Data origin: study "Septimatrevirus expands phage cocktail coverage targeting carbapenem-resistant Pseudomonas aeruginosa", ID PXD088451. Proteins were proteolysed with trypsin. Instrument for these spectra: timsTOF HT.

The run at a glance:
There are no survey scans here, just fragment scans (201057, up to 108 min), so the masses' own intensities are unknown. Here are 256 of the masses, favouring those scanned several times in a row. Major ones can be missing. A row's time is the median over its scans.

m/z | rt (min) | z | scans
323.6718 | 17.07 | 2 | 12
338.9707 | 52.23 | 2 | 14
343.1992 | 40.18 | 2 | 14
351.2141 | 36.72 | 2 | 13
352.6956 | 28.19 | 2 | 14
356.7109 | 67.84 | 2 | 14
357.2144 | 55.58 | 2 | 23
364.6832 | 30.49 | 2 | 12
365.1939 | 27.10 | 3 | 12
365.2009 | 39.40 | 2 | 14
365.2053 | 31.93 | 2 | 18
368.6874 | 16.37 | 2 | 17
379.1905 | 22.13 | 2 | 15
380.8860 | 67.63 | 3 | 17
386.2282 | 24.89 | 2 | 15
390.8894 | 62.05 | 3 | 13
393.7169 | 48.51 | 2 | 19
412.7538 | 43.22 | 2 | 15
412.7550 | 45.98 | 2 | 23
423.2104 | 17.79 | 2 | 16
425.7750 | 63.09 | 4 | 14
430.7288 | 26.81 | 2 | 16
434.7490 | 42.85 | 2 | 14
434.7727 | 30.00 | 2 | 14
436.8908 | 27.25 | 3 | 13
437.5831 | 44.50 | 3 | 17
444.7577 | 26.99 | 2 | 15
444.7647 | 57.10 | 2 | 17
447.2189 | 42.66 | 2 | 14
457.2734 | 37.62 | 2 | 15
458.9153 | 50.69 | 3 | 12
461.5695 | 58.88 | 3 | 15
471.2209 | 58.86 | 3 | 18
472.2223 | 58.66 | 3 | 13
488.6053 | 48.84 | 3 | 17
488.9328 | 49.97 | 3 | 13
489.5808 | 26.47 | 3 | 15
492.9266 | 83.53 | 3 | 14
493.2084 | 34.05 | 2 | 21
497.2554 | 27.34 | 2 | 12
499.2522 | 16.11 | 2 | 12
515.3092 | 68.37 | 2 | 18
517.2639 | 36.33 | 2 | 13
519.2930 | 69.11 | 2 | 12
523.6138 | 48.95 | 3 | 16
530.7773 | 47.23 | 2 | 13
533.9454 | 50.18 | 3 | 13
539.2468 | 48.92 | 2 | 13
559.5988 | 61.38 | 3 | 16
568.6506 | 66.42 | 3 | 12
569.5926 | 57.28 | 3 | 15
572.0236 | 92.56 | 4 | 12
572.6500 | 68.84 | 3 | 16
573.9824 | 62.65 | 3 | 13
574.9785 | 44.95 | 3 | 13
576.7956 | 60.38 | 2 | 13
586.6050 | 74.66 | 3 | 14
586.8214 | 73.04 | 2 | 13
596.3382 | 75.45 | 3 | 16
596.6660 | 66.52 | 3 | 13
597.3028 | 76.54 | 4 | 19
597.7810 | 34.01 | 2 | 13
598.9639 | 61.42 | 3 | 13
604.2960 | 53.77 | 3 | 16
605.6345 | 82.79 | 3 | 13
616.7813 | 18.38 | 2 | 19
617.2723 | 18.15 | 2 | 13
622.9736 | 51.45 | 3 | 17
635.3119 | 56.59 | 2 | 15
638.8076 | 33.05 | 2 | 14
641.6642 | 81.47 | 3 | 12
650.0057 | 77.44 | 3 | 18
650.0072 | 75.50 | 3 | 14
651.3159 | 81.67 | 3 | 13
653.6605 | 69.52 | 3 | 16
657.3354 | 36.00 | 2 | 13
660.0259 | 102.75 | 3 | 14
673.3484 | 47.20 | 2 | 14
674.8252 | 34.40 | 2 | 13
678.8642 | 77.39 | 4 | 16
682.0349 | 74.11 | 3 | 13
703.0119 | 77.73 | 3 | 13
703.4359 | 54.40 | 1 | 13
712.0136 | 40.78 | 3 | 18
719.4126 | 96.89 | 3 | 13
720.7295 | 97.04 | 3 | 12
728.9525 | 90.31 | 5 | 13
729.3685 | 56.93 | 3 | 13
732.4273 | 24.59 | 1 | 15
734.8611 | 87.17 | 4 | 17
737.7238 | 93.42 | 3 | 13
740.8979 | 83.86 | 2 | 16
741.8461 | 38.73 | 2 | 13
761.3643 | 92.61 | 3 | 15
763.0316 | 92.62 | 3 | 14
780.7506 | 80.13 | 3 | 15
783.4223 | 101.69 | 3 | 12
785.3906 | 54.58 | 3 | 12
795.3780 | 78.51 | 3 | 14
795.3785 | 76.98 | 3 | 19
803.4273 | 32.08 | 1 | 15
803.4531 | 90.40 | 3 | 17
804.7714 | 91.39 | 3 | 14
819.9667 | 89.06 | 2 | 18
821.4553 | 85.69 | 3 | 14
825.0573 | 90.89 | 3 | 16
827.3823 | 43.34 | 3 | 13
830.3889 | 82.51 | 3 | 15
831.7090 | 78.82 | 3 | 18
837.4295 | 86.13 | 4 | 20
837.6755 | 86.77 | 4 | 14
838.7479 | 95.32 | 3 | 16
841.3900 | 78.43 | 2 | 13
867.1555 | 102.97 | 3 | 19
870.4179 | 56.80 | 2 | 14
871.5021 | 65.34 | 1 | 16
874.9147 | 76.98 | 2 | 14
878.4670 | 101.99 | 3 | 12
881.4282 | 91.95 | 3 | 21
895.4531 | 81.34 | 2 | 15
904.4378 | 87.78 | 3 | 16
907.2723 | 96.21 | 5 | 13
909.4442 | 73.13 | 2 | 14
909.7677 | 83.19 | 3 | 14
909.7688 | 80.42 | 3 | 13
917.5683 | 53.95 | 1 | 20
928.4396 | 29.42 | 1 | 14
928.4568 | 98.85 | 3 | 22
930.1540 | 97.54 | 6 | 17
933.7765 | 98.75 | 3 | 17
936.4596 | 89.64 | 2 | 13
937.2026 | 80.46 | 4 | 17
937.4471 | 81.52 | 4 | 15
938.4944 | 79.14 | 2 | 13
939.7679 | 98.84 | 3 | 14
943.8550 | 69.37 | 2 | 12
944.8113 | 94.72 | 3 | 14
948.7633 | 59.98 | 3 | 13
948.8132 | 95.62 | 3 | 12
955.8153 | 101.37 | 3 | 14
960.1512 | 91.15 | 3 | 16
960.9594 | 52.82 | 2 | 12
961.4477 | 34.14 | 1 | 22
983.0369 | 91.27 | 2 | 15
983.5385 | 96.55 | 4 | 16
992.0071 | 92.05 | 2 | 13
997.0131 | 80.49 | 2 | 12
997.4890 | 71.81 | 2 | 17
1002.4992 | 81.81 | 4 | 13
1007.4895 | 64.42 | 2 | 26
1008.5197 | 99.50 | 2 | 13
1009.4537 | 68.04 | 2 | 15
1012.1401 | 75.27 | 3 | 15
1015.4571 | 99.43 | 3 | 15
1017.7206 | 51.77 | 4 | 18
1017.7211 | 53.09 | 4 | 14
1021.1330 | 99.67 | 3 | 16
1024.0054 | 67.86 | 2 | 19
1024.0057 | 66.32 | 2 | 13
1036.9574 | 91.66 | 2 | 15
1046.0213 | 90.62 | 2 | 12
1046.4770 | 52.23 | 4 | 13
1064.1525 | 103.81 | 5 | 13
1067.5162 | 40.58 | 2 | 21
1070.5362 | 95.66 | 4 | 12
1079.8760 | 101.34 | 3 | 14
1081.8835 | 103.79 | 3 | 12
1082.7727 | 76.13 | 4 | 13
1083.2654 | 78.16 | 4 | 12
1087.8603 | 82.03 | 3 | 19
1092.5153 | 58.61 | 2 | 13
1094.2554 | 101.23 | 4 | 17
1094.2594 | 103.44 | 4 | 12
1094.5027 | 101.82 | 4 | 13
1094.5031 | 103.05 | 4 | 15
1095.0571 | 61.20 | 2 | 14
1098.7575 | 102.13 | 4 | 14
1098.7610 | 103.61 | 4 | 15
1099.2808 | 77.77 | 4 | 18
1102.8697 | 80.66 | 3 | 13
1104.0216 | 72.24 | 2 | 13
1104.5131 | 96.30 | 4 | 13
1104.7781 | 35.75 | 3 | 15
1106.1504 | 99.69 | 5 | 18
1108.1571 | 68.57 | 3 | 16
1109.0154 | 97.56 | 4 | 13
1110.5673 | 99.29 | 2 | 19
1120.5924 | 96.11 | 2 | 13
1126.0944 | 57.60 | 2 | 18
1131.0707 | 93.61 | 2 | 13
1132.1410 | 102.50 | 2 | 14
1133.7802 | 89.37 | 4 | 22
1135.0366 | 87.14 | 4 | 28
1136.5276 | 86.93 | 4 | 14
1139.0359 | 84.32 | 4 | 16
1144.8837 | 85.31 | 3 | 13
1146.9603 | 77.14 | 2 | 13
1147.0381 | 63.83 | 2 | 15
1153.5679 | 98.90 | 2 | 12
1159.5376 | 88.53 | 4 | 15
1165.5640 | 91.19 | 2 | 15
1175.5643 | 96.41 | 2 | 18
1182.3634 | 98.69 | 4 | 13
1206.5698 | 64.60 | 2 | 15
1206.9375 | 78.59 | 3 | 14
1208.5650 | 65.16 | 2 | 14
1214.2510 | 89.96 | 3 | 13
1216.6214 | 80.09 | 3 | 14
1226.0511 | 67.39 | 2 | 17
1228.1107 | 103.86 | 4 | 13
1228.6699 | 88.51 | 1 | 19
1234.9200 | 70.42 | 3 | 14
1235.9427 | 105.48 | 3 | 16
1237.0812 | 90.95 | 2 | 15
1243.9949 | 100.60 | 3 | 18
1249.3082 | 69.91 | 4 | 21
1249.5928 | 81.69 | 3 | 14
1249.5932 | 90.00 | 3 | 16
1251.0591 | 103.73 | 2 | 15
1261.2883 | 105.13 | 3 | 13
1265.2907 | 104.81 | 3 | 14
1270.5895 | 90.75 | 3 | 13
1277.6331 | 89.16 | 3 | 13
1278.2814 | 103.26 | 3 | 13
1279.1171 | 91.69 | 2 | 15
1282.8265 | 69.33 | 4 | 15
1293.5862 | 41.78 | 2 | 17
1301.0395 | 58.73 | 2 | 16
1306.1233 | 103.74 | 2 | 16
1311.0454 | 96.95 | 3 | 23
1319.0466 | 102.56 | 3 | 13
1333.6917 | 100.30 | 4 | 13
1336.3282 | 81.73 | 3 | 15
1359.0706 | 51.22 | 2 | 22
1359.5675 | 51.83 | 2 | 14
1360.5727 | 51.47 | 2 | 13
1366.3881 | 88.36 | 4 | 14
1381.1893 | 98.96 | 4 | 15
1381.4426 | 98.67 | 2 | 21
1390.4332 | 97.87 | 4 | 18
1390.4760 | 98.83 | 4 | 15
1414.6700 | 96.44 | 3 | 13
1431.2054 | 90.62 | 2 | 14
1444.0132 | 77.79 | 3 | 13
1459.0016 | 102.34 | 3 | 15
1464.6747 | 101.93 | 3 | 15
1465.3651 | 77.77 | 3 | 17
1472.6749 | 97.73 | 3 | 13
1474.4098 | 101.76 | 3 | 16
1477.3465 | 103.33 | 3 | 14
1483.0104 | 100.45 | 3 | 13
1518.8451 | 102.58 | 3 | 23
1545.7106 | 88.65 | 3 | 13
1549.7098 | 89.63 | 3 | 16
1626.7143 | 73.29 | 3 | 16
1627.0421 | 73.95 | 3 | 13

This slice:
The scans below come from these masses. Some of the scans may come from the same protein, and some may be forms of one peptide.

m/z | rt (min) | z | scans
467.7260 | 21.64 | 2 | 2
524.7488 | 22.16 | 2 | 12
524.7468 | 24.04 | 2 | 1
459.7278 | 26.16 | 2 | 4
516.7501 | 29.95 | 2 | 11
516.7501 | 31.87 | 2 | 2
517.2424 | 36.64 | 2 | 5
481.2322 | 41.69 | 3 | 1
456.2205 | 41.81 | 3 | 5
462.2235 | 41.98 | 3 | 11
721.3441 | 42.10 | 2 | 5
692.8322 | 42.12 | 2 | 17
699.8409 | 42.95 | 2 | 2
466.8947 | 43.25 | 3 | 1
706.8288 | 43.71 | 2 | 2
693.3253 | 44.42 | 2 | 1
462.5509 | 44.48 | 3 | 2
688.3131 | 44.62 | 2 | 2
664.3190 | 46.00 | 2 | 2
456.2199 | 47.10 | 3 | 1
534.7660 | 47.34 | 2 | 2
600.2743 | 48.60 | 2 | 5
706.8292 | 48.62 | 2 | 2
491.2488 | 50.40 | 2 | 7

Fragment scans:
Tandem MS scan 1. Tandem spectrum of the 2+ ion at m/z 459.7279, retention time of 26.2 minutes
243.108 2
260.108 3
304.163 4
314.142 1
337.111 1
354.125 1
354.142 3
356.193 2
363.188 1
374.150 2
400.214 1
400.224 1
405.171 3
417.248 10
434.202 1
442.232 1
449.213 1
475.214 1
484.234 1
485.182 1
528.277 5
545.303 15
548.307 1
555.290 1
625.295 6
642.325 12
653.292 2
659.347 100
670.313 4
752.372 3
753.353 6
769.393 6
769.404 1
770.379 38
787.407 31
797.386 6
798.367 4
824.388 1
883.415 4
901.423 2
Peptide matches:
1) MQNQLER (confidence 99%)
Explained peaks: 304.163 y2 | 417.248 y3 | 545.303 y4 | 659.347 y5 | 787.407 y6 | 260.108 b2 | 374.150 b3 | 528.277 y4-NH3 | 642.325 y5-NH3 | 769.393 y6-H2O | 770.379 y6-NH3 | 485.182 b4-NH3 | 243.108 internal QN | 356.193 internal NQL

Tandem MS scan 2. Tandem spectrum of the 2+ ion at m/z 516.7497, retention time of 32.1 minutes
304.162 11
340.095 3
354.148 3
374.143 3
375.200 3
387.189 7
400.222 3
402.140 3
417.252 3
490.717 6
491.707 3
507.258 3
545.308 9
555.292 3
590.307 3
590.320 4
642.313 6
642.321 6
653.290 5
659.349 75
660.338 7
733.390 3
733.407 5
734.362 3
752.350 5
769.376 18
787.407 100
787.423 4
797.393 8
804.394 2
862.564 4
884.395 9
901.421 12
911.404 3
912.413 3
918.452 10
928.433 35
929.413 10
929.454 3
Against scan 1, this peptide measures about 114.04 Da heavier. The peaks in common include that scan's y2, y3, y4, y5 and y6. Moved by the same mass: that scan's b2 to 374.143 (b3 here).
Peptide matches:
1) NMQNQLER (confidence 99%)
Explained peaks: 304.162 y2 | 417.252 y3 | 545.308 y4 | 659.349 y5 | 787.407 y6 | 918.452 y7 | 374.143 b3 | 400.222 y3-NH3 | 642.321 y5-NH3 | 901.421 y7-NH3

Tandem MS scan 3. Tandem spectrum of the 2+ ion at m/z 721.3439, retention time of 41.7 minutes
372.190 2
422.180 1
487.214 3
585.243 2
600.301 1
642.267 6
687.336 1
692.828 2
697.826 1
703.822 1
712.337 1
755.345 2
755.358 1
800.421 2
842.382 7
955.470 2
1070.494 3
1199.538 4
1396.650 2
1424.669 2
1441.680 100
Peptide matches:
1) GK[Carbamidomethyl]EDLSLGYSC[Carbamidomethyl]R (confidence 70%)
Explained peaks: 422.180 y3 | 585.243 y4 | 642.267 y5 | 755.345 y6 | 842.382 y7 | 955.470 y8 | 1070.494 y9 | 1199.538 y10 | 692.828 y11++ | 372.190 b3 | 487.214 b4 | 600.301 b5 | 687.336 b6 | 800.421 b7 | 712.337 prec-H2O++ | 1441.680 prec

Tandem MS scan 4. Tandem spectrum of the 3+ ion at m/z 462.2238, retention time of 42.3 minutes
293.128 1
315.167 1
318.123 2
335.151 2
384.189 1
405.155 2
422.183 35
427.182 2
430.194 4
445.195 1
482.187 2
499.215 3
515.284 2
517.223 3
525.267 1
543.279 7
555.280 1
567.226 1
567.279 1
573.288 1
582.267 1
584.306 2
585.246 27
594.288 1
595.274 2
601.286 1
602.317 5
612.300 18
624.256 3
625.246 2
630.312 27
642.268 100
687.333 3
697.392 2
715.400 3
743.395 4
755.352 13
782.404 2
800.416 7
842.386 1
Peptide matches:
1) GKEDLSLGYSC[Carbamidomethyl]R (confidence 99%)
Explained peaks: 335.151 y2 | 422.183 y3 | 585.246 y4 | 293.128 y4++ | 642.268 y5 | 755.352 y6 | 842.386 y7 | 315.167 b3 | 430.194 b4 | 543.279 b5 | 630.312 b6 | 743.395 b7 | 800.416 b8 | 318.123 y2-NH3 | 405.155 y3-NH3 | 624.256 y5-H2O | 625.246 y5-NH3 | 525.267 b5-H2O | 612.300 b6-H2O | 782.404 b8-H2O | 515.284 a5 | 602.317 a6 | 715.400 a7 | 445.195 internal EDLS

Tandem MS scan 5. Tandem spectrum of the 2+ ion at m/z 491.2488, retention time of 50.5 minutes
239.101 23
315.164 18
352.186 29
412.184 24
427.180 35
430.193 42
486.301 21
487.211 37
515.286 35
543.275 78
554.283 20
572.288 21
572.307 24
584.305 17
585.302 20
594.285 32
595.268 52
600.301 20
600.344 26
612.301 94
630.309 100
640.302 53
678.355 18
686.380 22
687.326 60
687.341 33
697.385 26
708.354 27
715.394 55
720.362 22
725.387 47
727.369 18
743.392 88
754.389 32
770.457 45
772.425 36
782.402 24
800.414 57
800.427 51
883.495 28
Relative to scan 4, this peptide measures about 403.17 Da lighter. Recurring here: scan 4's b3, b4, b5, b6, b7 and b8. Moved by the same mass: scan 4's y5 to 239.101 (y2 here), y6 to 352.186 (y3 here).
Peptide matches:
1) GKEDLSLGY (confidence 99%)
Explained peaks: 239.101 y2 | 352.186 y3 | 315.164 b3 | 430.193 b4 | 543.275 b5 | 630.309 b6 | 743.392 b7 | 800.414 b8 | 412.184 b4-H2O | 612.301 b6-H2O | 725.387 b7-H2O | 782.402 b8-H2O | 715.394 a7

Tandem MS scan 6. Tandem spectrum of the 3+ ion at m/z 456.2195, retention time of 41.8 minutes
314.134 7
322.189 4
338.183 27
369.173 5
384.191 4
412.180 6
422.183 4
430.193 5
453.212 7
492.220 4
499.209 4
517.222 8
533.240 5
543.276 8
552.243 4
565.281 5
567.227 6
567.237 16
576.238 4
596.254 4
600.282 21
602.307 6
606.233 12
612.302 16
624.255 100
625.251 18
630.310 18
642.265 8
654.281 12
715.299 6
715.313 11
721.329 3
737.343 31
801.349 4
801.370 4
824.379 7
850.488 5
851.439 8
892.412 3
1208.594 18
Peptide matches: no reliable match

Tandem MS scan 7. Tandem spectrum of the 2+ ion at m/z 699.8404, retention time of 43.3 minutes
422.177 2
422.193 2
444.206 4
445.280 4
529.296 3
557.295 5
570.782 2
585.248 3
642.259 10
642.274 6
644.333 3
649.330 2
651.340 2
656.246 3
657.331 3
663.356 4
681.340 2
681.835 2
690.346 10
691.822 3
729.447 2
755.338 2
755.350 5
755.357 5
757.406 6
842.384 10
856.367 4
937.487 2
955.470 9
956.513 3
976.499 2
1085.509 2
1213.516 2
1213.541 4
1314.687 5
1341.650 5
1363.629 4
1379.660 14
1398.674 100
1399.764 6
Against scan 4, this peptide measures about 14.02 Da heavier. The peaks in common include that scan's y3, y4, y5, y6 and y7. Shifted by that mass: scan 4's b4 to 444.206, b5 to 557.295, b6 to 644.333, b7 to 757.406.
Peptide matches:
1) GKED[Methyl]LSLGYSC[Carbamidomethyl]R (confidence 55%)
2) GKE[Methyl]DLSLGYSC[Carbamidomethyl]R (confidence 30%)
The fragments leave the site open.
Explained peaks, taking the likeliest candidate: 422.177 y3 | 585.248 y4 | 642.259 y5 | 755.350 y6 | 842.384 y7 | 955.470 y8 | 1213.541 y10 | 1341.650 y11 | 444.206 b4 | 557.295 b5 | 644.333 b6 | 757.406 b7 | 529.296 a5 | 1398.674 prec

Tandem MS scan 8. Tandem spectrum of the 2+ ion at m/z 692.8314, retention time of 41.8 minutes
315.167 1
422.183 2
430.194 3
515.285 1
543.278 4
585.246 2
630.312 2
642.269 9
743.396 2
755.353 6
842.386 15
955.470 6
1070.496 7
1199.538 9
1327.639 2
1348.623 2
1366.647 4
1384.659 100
The same neutral mass as scan 4, at another charge and at about the same time. The peaks in common include scan 4's b5, b6, b7, y3, y4, y5, y6 and y7.
Peptide matches:
1) GKEDLSLGYSC[Carbamidomethyl]R (confidence 99%)
Explained peaks: 422.183 y3 | 585.246 y4 | 642.269 y5 | 755.353 y6 | 842.386 y7 | 955.470 y8 | 1070.496 y9 | 1199.538 y10 | 1327.639 y11 | 315.167 b3 | 430.194 b4 | 543.278 b5 | 630.312 b6 | 743.396 b7 | 515.285 a5 | 1384.659 prec

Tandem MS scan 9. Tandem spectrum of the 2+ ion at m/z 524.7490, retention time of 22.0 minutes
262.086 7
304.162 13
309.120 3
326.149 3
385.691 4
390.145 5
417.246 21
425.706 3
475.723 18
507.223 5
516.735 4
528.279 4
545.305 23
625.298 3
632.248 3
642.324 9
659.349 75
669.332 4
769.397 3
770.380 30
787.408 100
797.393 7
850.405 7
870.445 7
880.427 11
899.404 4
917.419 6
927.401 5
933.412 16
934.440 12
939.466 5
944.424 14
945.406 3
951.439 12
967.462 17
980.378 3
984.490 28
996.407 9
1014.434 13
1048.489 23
Relative to scan 2, this peptide measures about 16.00 Da heavier. Shared peaks include scan 2's y2, y3, y4, y5 and y6. Moved by the same mass: that scan's b3 to 390.145, y7 to 934.440.
Peptide matches:
1) NM[Oxidation]QNQLER (confidence 99%)
Explained peaks: 304.162 y2 | 417.246 y3 | 545.305 y4 | 659.349 y5 | 787.408 y6 | 934.440 y7 | 262.086 b2 | 390.145 b3 | 632.248 b5 | 528.279 y4-NH3 | 642.324 y5-NH3 | 769.397 y6-H2O | 770.380 y6-NH3 | 385.691 y6-NH3++ | 870.445 y7-CH4SO | 917.419 y7-NH3 | 326.149 b3-CH4SO | 1048.489 prec

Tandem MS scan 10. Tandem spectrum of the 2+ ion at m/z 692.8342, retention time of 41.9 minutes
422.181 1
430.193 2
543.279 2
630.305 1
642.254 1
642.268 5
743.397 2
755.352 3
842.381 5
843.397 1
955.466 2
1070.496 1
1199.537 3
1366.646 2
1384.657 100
Same neutral mass as scan 4, at another charge and at about the same time. Recurring here: scan 4's b4, b5, b6, b7, y3, y5, y6 and y7.
Peptide matches:
1) GKEDLSLGYSC[Carbamidomethyl]R (confidence 99%)
Explained peaks: 422.181 y3 | 642.268 y5 | 755.352 y6 | 842.381 y7 | 955.466 y8 | 1070.496 y9 | 1199.537 y10 | 430.193 b4 | 543.279 b5 | 630.305 b6 | 743.397 b7 | 1384.657 prec

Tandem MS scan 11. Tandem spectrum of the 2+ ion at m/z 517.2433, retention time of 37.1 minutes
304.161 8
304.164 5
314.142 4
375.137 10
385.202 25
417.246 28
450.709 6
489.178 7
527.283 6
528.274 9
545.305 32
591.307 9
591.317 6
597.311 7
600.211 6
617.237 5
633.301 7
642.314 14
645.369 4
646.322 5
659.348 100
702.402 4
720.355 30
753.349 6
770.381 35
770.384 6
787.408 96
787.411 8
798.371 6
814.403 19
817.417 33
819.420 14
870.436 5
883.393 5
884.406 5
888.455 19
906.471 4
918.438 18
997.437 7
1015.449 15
Relative to scan 2, this peptide measures about 0.99 Da heavier. The peaks in common include that scan's y2, y3, y4, y5 and y6. Shifted by that mass: that scan's b3 to 375.137.
Peptide matches:
1) N[Deamidated]MQNQLER (confidence 99%)
Explained peaks: 304.161 y2 | 417.246 y3 | 545.305 y4 | 659.348 y5 | 787.408 y6 | 375.137 b3 | 489.178 b4 | 617.237 b5 | 528.274 y4-NH3 | 770.381 y6-NH3 | 385.202 y6-H2O++ | 600.211 b5-NH3

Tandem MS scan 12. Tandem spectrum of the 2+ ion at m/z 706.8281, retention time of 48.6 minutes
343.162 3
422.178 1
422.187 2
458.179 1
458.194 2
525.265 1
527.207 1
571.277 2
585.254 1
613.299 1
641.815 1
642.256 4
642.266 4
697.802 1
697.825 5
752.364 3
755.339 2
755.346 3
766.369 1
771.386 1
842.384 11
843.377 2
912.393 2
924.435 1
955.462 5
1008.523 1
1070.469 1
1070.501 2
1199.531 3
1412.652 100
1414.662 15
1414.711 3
Relative to scan 10, this peptide measures about 27.99 Da heavier. Shared peaks include scan 10's y3, y5, y6, y7, y8, y9 and y10. Moved by the same mass: scan 10's b5 to 571.277, b7 to 771.386.
Peptide matches:
1) [Formyl]-GKEDLSLGYSC[Carbamidomethyl]R (confidence 80%)
2) GK[Formyl]EDLSLGYSC[Carbamidomethyl]R (confidence 5%)
The fragments leave the site open.
Explained peaks, taking the likeliest candidate: 422.178 y3 | 585.254 y4 | 642.266 y5 | 755.346 y6 | 842.384 y7 | 955.462 y8 | 1070.501 y9 | 1199.531 y10 | 343.162 b3 | 458.194 b4 | 571.277 b5 | 771.386 b7 | 697.825 prec-H2O++ | 1412.652 prec

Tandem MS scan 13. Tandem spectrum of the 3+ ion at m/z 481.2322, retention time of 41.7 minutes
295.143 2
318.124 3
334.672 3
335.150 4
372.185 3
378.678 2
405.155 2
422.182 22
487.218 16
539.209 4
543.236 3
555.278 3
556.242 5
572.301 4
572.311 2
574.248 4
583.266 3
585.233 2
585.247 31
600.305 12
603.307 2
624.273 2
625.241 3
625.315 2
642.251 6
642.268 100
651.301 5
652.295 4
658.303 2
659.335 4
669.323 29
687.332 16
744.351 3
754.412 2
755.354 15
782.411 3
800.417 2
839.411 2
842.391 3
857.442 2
Peptide matches:
1) GK[Carbamidomethyl]EDLSLGYSC[Carbamidomethyl]R (confidence 45%)
2) [Carbamidomethyl]-GKEDLSLGYSC[Carbamidomethyl]R (confidence 20%)
The fragments leave the site open.
Explained peaks, taking the likeliest candidate: 335.150 y2 | 422.182 y3 | 585.247 y4 | 642.268 y5 | 755.354 y6 | 842.391 y7 | 372.185 b3 | 487.218 b4 | 600.305 b5 | 687.332 b6 | 800.417 b7 | 857.442 b8 | 318.124 y2-NH3 | 405.155 y3-NH3 | 625.241 y5-NH3 | 583.266 b5-NH3 | 669.323 b6-H2O | 782.411 b7-H2O | 659.335 a6

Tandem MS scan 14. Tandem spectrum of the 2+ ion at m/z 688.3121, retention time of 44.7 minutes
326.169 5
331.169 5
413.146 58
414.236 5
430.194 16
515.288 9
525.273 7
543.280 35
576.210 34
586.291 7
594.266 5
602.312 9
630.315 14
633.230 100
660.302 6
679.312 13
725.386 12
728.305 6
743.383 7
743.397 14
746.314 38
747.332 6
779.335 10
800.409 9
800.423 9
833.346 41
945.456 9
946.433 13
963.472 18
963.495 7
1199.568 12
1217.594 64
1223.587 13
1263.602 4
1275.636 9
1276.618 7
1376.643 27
Against scan 8, this peptide measures about 9.04 Da lighter. Recurring here: that scan's b4, b5, b6 and b7. Moved by the same mass: that scan's y3 to 413.146, y4 to 576.210, y5 to 633.230, y6 to 746.314, y7 to 833.346.
Peptide matches:
1) GKEDLSLGYSC[Trioxidation]R (confidence 85%)
Explained peaks: 413.146 y3 | 576.210 y4 | 633.230 y5 | 746.314 y6 | 833.346 y7 | 946.433 y8 | 430.194 b4 | 543.280 b5 | 630.315 b6 | 743.397 b7 | 800.409 b8 | 963.472 b9 | 728.305 y6-H2O | 525.273 b5-H2O | 725.386 b7-H2O | 602.312 a6 | 679.312 prec-H2O++

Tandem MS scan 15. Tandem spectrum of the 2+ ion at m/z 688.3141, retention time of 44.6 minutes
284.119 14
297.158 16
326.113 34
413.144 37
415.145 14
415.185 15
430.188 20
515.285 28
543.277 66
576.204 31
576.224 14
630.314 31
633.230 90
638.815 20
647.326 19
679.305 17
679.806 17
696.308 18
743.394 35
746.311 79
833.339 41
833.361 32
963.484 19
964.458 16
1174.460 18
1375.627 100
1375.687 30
Same precursor as scan 14 and at about the same time. The peaks in common include scan 14's b6, b7, b9, y3, y4, y5, y6 and y7.
Peptide matches:
1) GKEDLSLGYSC[Trioxidation]R (confidence 85%)
Explained peaks: 326.113 y2 | 413.144 y3 | 576.204 y4 | 633.230 y5 | 746.311 y6 | 833.339 y7 | 430.188 b4 | 543.277 b5 | 630.314 b6 | 743.394 b7 | 963.484 b9 | 297.158 b3-H2O | 515.285 a5 | 679.305 prec-H2O++ | 679.806 prec-NH3++

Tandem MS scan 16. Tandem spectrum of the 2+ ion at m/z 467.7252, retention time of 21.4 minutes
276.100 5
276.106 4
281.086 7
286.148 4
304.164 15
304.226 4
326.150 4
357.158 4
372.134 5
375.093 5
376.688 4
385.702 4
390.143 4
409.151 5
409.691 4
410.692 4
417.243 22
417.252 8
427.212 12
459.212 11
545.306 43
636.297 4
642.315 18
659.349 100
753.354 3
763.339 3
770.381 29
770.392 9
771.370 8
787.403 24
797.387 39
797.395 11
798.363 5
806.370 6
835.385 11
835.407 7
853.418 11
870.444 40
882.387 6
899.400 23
Against scan 1, the neutral mass is about 15.99 Da heavier. Shared peaks include that scan's y2, y3, y4, y5 and y6. Moved by the same mass: that scan's b2 to 276.100, b3 to 390.143.
Peptide matches:
1) M[Oxidation]QNQLER (confidence 99%)
Explained peaks: 304.164 y2 | 417.243 y3 | 545.306 y4 | 659.349 y5 | 787.403 y6 | 276.100 b2 | 390.143 b3 | 286.148 y2-H2O | 642.315 y5-NH3 | 770.381 y6-NH3 | 372.134 b3-H2O | 459.212 prec-NH3++

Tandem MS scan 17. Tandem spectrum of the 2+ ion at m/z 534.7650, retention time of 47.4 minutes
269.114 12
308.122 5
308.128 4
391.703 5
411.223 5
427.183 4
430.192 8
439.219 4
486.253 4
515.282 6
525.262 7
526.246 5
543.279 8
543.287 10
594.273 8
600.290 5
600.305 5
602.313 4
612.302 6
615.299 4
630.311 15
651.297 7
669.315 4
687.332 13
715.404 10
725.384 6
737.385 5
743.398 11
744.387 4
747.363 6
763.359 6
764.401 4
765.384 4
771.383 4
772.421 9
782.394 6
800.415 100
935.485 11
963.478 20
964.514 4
Relative to scan 5, the neutral mass is about 87.03 Da heavier. The peaks in common include scan 5's b4, b5, b6, b7 and b8. Moved by the same mass: that scan's y3 to 439.219 (y4 here).
Peptide matches:
1) GKEDLSLGYS (confidence 99%)
Explained peaks: 269.114 y2 | 439.219 y4 | 526.246 y5 | 430.192 b4 | 543.279 b5 | 630.311 b6 | 743.398 b7 | 800.415 b8 | 963.478 b9 | 308.122 y3-H2O | 525.262 b5-H2O | 612.302 b6-H2O | 725.384 b7-H2O | 782.394 b8-H2O | 391.703 b8-H2O++ | 515.282 a5 | 602.313 a6 | 772.421 a8 | 935.485 a9 | 486.253 internal KEDL

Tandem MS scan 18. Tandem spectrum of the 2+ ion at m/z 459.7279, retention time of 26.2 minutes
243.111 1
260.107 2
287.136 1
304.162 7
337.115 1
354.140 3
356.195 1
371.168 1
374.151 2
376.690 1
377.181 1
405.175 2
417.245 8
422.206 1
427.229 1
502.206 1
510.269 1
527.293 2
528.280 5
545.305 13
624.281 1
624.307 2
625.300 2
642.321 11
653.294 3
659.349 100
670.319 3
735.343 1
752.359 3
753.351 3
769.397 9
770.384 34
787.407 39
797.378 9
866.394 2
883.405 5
Same precursor as scan 1 and at about the same time. Recurring here: scan 1's b2, b3, y2, y3, y4, y5 and y6.
Peptide matches:
1) MQNQLER (confidence 99%)
Explained peaks: 304.162 y2 | 417.245 y3 | 545.305 y4 | 659.349 y5 | 787.407 y6 | 260.107 b2 | 374.151 b3 | 502.206 b4 | 287.136 y2-NH3 | 527.293 y4-H2O | 528.280 y4-NH3 | 642.321 y5-NH3 | 769.397 y6-H2O | 770.384 y6-NH3 | 243.111 internal QN | 356.195 internal NQL | 371.168 internal QNQ

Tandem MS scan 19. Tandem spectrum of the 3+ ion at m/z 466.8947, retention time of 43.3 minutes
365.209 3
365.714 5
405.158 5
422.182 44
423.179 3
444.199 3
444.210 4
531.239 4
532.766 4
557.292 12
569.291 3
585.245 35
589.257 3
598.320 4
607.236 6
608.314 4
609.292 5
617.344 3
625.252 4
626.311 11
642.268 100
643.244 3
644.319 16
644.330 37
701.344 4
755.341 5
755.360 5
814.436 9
Relative to scan 10, the neutral mass is about 14.01 Da heavier. Recurring here: that scan's y3, y5 and y6. Shifted by that mass: scan 10's b4 to 444.210, b5 to 557.292.
Peptide matches:
1) GKED[Methyl]LSLGYSC[Carbamidomethyl]R (confidence 50%)
2) GKE[Methyl]DLSLGYSC[Carbamidomethyl]R (confidence 30%)
3) GK[Methyl]EDLSLGYSC[Carbamidomethyl]R (confidence 10%)
The fragments leave the site open.
Explained peaks, taking the likeliest candidate: 422.182 y3 | 585.245 y4 | 642.268 y5 | 755.341 y6 | 444.210 b4 | 557.292 b5 | 644.330 b6 | 814.436 b8 | 532.766 b10++ | 405.158 y3-NH3 | 625.252 y5-NH3 | 626.311 b6-H2O

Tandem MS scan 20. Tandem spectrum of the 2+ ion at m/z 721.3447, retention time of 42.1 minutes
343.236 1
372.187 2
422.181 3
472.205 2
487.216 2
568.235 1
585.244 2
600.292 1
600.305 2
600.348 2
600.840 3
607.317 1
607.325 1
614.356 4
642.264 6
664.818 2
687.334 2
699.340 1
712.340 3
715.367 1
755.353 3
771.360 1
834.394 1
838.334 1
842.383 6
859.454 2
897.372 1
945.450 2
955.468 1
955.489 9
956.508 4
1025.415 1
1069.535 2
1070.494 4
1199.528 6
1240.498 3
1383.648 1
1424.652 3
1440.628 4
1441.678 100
Against scan 10, the neutral mass is about 57.02 Da heavier. The peaks in common include scan 10's y3, y5, y6, y7, y8, y9 and y10. Shifted by that mass: that scan's b4 to 487.216, b5 to 600.292, b6 to 687.334.
Peptide matches:
1) GK[Carbamidomethyl]EDLSLGYSC[Carbamidomethyl]R (confidence 50%)
2) [Carbamidomethyl]-GKEDLSLGYSC[Carbamidomethyl]R (confidence 20%)
The fragments leave the site open.
Explained peaks, taking the likeliest candidate: 422.181 y3 | 585.244 y4 | 642.264 y5 | 755.353 y6 | 842.383 y7 | 955.468 y8 | 1070.494 y9 | 1199.528 y10 | 372.187 b3 | 487.216 b4 | 600.292 b5 | 687.334 b6 | 712.340 prec-H2O++ | 1441.678 prec

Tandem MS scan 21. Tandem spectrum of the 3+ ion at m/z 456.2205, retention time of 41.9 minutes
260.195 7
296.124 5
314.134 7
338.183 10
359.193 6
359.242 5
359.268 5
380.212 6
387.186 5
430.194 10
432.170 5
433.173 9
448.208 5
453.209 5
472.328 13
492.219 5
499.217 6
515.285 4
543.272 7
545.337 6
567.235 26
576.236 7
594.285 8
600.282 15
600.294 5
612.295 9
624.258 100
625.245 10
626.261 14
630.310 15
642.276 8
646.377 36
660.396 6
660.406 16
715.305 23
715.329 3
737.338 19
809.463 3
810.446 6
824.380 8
Peptide matches:
1) GKEDLSLGYS[Dehydrated]C[Carbamidomethyl]R (confidence 40%)
Explained peaks: 567.235 y4 | 624.258 y5 | 737.338 y6 | 824.380 y7 | 430.194 b4 | 543.272 b5 | 630.310 b6 | 612.295 b6-H2O | 515.285 a5

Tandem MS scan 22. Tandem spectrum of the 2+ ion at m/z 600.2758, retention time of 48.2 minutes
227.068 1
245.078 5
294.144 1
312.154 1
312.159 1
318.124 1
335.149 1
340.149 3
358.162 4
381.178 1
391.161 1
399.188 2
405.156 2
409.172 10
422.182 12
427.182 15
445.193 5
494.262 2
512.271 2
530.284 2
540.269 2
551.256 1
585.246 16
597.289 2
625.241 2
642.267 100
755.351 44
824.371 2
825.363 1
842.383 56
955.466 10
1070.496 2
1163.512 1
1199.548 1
Against scan 8, the neutral mass is about 185.11 Da lighter. Shared peaks include scan 8's y3, y4, y5, y6, y7, y8 and y9. Shifted by that mass: scan 8's b4 to 245.078 (b2 here), b5 to 358.162 (b3 here), b6 to 445.193 (b4 here).
Peptide matches:
1) EDLSLGYSC[Carbamidomethyl]R (confidence 99%)
Explained peaks: 335.149 y2 | 422.182 y3 | 585.246 y4 | 642.267 y5 | 755.351 y6 | 842.383 y7 | 955.466 y8 | 1070.496 y9 | 245.078 b2 | 358.162 b3 | 445.193 b4 | 318.124 y2-NH3 | 405.156 y3-NH3 | 625.241 y5-NH3 | 824.371 y7-H2O | 825.363 y7-NH3 | 227.068 b2-H2O | 340.149 b3-H2O | 427.182 b4-H2O | 540.269 b5-H2O | 597.289 b6-H2O

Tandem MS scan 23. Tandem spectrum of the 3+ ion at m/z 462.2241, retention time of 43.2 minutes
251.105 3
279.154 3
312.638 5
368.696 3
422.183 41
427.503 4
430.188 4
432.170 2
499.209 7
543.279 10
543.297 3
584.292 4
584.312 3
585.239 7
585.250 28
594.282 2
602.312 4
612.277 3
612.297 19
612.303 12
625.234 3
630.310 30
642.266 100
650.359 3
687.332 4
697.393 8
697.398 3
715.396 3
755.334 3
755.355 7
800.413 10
The same precursor as scan 4. Recurring here: scan 4's b4, b5, b6, b8, y3, y4, y5 and y6.
Peptide matches:
1) GKEDLSLGYSC[Carbamidomethyl]R (confidence 99%)
Explained peaks: 422.183 y3 | 585.250 y4 | 642.266 y5 | 755.355 y6 | 430.188 b4 | 543.279 b5 | 630.310 b6 | 800.413 b8 | 625.234 y5-NH3 | 312.638 y5-H2O++ | 612.297 b6-H2O | 602.312 a6 | 251.105 internal YS

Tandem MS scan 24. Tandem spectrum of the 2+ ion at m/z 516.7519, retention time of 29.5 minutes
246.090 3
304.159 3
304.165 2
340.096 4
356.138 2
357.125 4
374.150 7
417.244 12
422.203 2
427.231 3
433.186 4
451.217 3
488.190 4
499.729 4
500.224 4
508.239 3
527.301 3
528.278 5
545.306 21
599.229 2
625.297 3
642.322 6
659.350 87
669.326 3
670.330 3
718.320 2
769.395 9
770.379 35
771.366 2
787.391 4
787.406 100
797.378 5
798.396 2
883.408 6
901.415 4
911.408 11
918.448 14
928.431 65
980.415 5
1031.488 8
The same precursor as scan 2, but 3 min earlier. Shared peaks include scan 2's b3, y2, y3, y4, y5, y6 and y7.
Peptide matches:
1) NMQNQLER (confidence 99%)
Explained peaks: 304.159 y2 | 417.244 y3 | 545.306 y4 | 659.350 y5 | 787.406 y6 | 918.448 y7 | 246.090 b2 | 374.150 b3 | 488.190 b4 | 527.301 y4-H2O | 528.278 y4-NH3 | 642.322 y5-NH3 | 769.395 y6-H2O | 770.379 y6-NH3 | 901.415 y7-NH3 | 451.217 y7-NH3++ | 356.138 b3-H2O | 357.125 b3-NH3 | 599.229 b5-NH3 | 508.239 prec-NH3++

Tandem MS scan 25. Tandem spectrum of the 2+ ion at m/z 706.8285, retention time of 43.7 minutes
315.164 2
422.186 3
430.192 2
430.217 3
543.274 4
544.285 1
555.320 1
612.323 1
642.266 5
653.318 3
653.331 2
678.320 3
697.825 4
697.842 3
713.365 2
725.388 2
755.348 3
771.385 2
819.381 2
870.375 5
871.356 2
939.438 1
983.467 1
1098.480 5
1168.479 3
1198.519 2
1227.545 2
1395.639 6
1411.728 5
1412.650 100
Relative to scan 10, this peptide measures about 27.99 Da heavier. Shared peaks include scan 10's b4, b5, y3, y5 and y6. Shifted by that mass: scan 10's b7 to 771.385, y7 to 870.375, y8 to 983.467, y9 to 1098.480, y10 to 1227.545.
Peptide matches:
1) GKEDLS[Formyl]LGYSC[Carbamidomethyl]R (confidence 90%)
Explained peaks: 422.186 y3 | 642.266 y5 | 755.348 y6 | 870.375 y7 | 983.467 y8 | 1098.480 y9 | 1227.545 y10 | 678.320 y11++ | 315.164 b3 | 430.192 b4 | 543.274 b5 | 771.385 b7 | 697.825 prec-H2O++ | 1412.650 prec

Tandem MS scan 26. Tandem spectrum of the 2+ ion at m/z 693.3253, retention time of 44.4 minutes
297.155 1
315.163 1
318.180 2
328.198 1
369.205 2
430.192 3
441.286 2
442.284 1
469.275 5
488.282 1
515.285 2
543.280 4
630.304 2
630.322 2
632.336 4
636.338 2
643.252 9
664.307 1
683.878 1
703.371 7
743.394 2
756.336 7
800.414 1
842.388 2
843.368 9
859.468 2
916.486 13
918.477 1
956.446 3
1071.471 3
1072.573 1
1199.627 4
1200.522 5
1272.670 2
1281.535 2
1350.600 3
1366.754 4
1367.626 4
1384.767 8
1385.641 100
Peptide matches: none found

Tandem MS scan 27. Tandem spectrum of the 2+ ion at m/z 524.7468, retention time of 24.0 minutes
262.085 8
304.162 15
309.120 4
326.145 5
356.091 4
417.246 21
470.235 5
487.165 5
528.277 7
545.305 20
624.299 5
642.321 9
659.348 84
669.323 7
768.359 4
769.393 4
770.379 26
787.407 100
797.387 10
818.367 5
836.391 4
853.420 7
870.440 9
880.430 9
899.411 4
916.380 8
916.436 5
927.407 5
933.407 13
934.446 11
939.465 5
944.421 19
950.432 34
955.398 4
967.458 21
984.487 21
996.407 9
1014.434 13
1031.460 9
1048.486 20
Same precursor as scan 9, but 2 min later. The peaks in common include scan 9's b2, y2, y3, y4, y5, y6 and y7.
Peptide matches:
1) NM[Oxidation]QNQLER (confidence 99%)
Explained peaks: 304.162 y2 | 417.246 y3 | 545.305 y4 | 659.348 y5 | 787.407 y6 | 934.446 y7 | 262.085 b2 | 528.277 y4-NH3 | 642.321 y5-NH3 | 769.393 y6-H2O | 770.379 y6-NH3 | 870.440 y7-CH4SO | 916.436 y7-H2O | 326.145 b3-CH4SO | 487.165 b4-NH3 | 1048.486 prec

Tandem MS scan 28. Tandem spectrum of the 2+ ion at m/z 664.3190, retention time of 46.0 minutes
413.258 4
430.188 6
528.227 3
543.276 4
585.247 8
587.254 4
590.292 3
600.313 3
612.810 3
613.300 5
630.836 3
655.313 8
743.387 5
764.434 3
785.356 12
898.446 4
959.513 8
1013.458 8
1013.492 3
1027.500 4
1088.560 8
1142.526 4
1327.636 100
Relative to scan 8, this peptide measures about 57.02 Da lighter. Shared peaks include that scan's b4, b5 and b7. Moved by the same mass: scan 8's y4 to 528.227, y5 to 585.247, y7 to 785.356, y8 to 898.446, y9 to 1013.458.
Peptide matches:
1) GKEDLSLGYSCR (confidence 99%)
Explained peaks: 528.227 y4 | 585.247 y5 | 785.356 y7 | 898.446 y8 | 1013.458 y9 | 1142.526 y10 | 430.188 b4 | 543.276 b5 | 743.387 b7 | 655.313 prec-H2O++ | 1327.636 prec

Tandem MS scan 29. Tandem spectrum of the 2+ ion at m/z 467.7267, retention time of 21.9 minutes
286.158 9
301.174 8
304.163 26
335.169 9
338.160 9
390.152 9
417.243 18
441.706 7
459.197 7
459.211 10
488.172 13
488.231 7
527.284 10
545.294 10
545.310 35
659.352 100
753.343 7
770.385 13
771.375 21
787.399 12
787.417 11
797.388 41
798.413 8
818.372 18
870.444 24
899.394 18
Same precursor as scan 16 and at about the same time. Shared peaks include scan 16's b3, y2, y3, y4, y5 and y6.
Peptide matches:
1) M[Oxidation]QNQLER (confidence 99%)
Explained peaks: 304.163 y2 | 417.243 y3 | 545.310 y4 | 659.352 y5 | 787.399 y6 | 390.152 b3 | 286.158 y2-H2O | 527.284 y4-H2O | 770.385 y6-NH3 | 459.211 prec-NH3++

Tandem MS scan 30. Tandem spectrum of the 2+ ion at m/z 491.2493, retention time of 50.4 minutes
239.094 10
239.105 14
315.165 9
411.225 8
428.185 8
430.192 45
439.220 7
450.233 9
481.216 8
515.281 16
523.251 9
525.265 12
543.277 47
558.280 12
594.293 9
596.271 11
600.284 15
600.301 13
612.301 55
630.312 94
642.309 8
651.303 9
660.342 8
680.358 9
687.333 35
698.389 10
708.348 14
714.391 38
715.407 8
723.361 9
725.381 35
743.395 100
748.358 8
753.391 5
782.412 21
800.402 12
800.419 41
The same precursor as scan 5 and at about the same time. Recurring here: scan 5's b3, b4, b5, b6, b7, b8 and y2.
Peptide matches:
1) GKEDLSLGY (confidence 99%)
Explained peaks: 239.105 y2 | 439.220 y4 | 315.165 b3 | 430.192 b4 | 543.277 b5 | 630.312 b6 | 743.395 b7 | 800.419 b8 | 525.265 b5-H2O | 612.301 b6-H2O | 725.381 b7-H2O | 782.412 b8-H2O | 515.281 a5

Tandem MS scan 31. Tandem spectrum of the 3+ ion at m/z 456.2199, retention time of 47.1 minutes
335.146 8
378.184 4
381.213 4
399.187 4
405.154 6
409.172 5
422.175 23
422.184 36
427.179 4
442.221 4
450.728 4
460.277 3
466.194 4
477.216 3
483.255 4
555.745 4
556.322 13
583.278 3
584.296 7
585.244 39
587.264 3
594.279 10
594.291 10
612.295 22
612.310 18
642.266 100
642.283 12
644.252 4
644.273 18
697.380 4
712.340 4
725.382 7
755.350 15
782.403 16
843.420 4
Peptide matches:
1) GKED[Dehydrated]LSLGYSC[Carbamidomethyl]R (confidence 15%)
2) GKEDLS[Dehydrated]LGYSC[Carbamidomethyl]R (confidence 15%)
3) GKE[Dehydrated]DLSLGYSC[Carbamidomethyl]R (confidence 10%)
The fragments leave the site open.
Explained peaks, taking the likeliest candidate: 335.146 y2 | 422.184 y3 | 585.244 y4 | 642.266 y5 | 755.350 y6 | 612.295 b6 | 725.382 b7 | 782.403 b8 | 405.154 y3-NH3 | 594.291 b6-H2O | 427.179 internal ED[Dehydrated]LS

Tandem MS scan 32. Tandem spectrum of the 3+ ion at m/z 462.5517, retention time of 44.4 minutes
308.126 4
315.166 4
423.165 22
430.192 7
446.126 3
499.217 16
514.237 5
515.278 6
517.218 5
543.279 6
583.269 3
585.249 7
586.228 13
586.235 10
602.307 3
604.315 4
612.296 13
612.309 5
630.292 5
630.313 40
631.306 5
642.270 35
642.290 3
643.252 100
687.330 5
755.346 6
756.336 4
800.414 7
Peptide matches: no reliable match

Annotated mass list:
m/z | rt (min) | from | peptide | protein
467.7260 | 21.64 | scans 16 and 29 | M[Oxidation]QNQLER | Virion protein (A0A6M4B745)
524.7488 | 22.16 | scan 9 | NM[Oxidation]QNQLER | Virion protein (A0A6M4B745)
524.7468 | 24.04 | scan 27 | NM[Oxidation]QNQLER | Virion protein (A0A6M4B745)
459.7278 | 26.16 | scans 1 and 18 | MQNQLER | Virion protein (A0A6M4B745)
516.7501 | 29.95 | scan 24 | NMQNQLER | Virion protein (A0A6M4B745)
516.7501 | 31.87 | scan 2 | NMQNQLER | Virion protein (A0A6M4B745)
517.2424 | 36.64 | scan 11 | N[Deamidated]MQNQLER | Virion protein (A0A6M4B745)
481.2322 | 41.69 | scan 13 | GK[Carbamidomethyl]EDLSLGYSC[Carbamidomethyl]R (only a guess) | Virion protein (A0A6M4B745), if the peptide is right
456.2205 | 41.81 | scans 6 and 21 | GKEDLSLGYS[Dehydrated]C[Carbamidomethyl]R (only a guess) | Virion protein (A0A6M4B745), if the peptide is right
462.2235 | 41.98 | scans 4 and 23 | GKEDLSLGYSC[Carbamidomethyl]R | Virion protein (A0A6M4B745)
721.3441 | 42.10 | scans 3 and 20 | GK[Carbamidomethyl]EDLSLGYSC[Carbamidomethyl]R (uncertain) | Virion protein (A0A6M4B745), if the peptide is right
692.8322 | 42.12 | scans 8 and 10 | GKEDLSLGYSC[Carbamidomethyl]R | Virion protein (A0A6M4B745)
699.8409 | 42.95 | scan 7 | GKED[Methyl]LSLGYSC[Carbamidomethyl]R (site uncertain) | Virion protein (A0A6M4B745)
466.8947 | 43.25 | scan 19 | GKED[Methyl]LSLGYSC[Carbamidomethyl]R (site uncertain) | Virion protein (A0A6M4B745)
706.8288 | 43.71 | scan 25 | GKEDLS[Formyl]LGYSC[Carbamidomethyl]R | Virion protein (A0A6M4B745)
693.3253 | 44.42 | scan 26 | unlabelled | -
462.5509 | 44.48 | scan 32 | unlabelled | -
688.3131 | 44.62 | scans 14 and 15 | GKEDLSLGYSC[Trioxidation]R | Virion protein (A0A6M4B745)
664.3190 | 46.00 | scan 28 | GKEDLSLGYSCR | Virion protein (A0A6M4B745)
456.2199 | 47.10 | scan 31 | GKED[Dehydrated]LSLGYSC[Carbamidomethyl]R (only a guess) | Virion protein (A0A6M4B745), if the peptide is right
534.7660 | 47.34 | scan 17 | GKEDLSLGYS | Virion protein (A0A6M4B745)
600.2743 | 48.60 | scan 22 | EDLSLGYSC[Carbamidomethyl]R | Virion protein (A0A6M4B745)
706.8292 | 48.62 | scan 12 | [Formyl]-GKEDLSLGYSC[Carbamidomethyl]R (site uncertain) | Virion protein (A0A6M4B745)
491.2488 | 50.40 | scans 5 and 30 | GKEDLSLGY | Virion protein (A0A6M4B745)

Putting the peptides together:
- Scans 1, 2, 4, 5, 7, 8, 9, 10, 11, 12, 14, 15, 16, 17, 18, 19, 22, 23, 24, 25, 27, 28, 29 and 30: 6 peptides of Virion protein (A0A6M4B745, Pseudomonas phage Epa15). These scans cover residues 116-135 of its 477 residues. Scans 3, 13, 20, 21 and 31 may belong here too.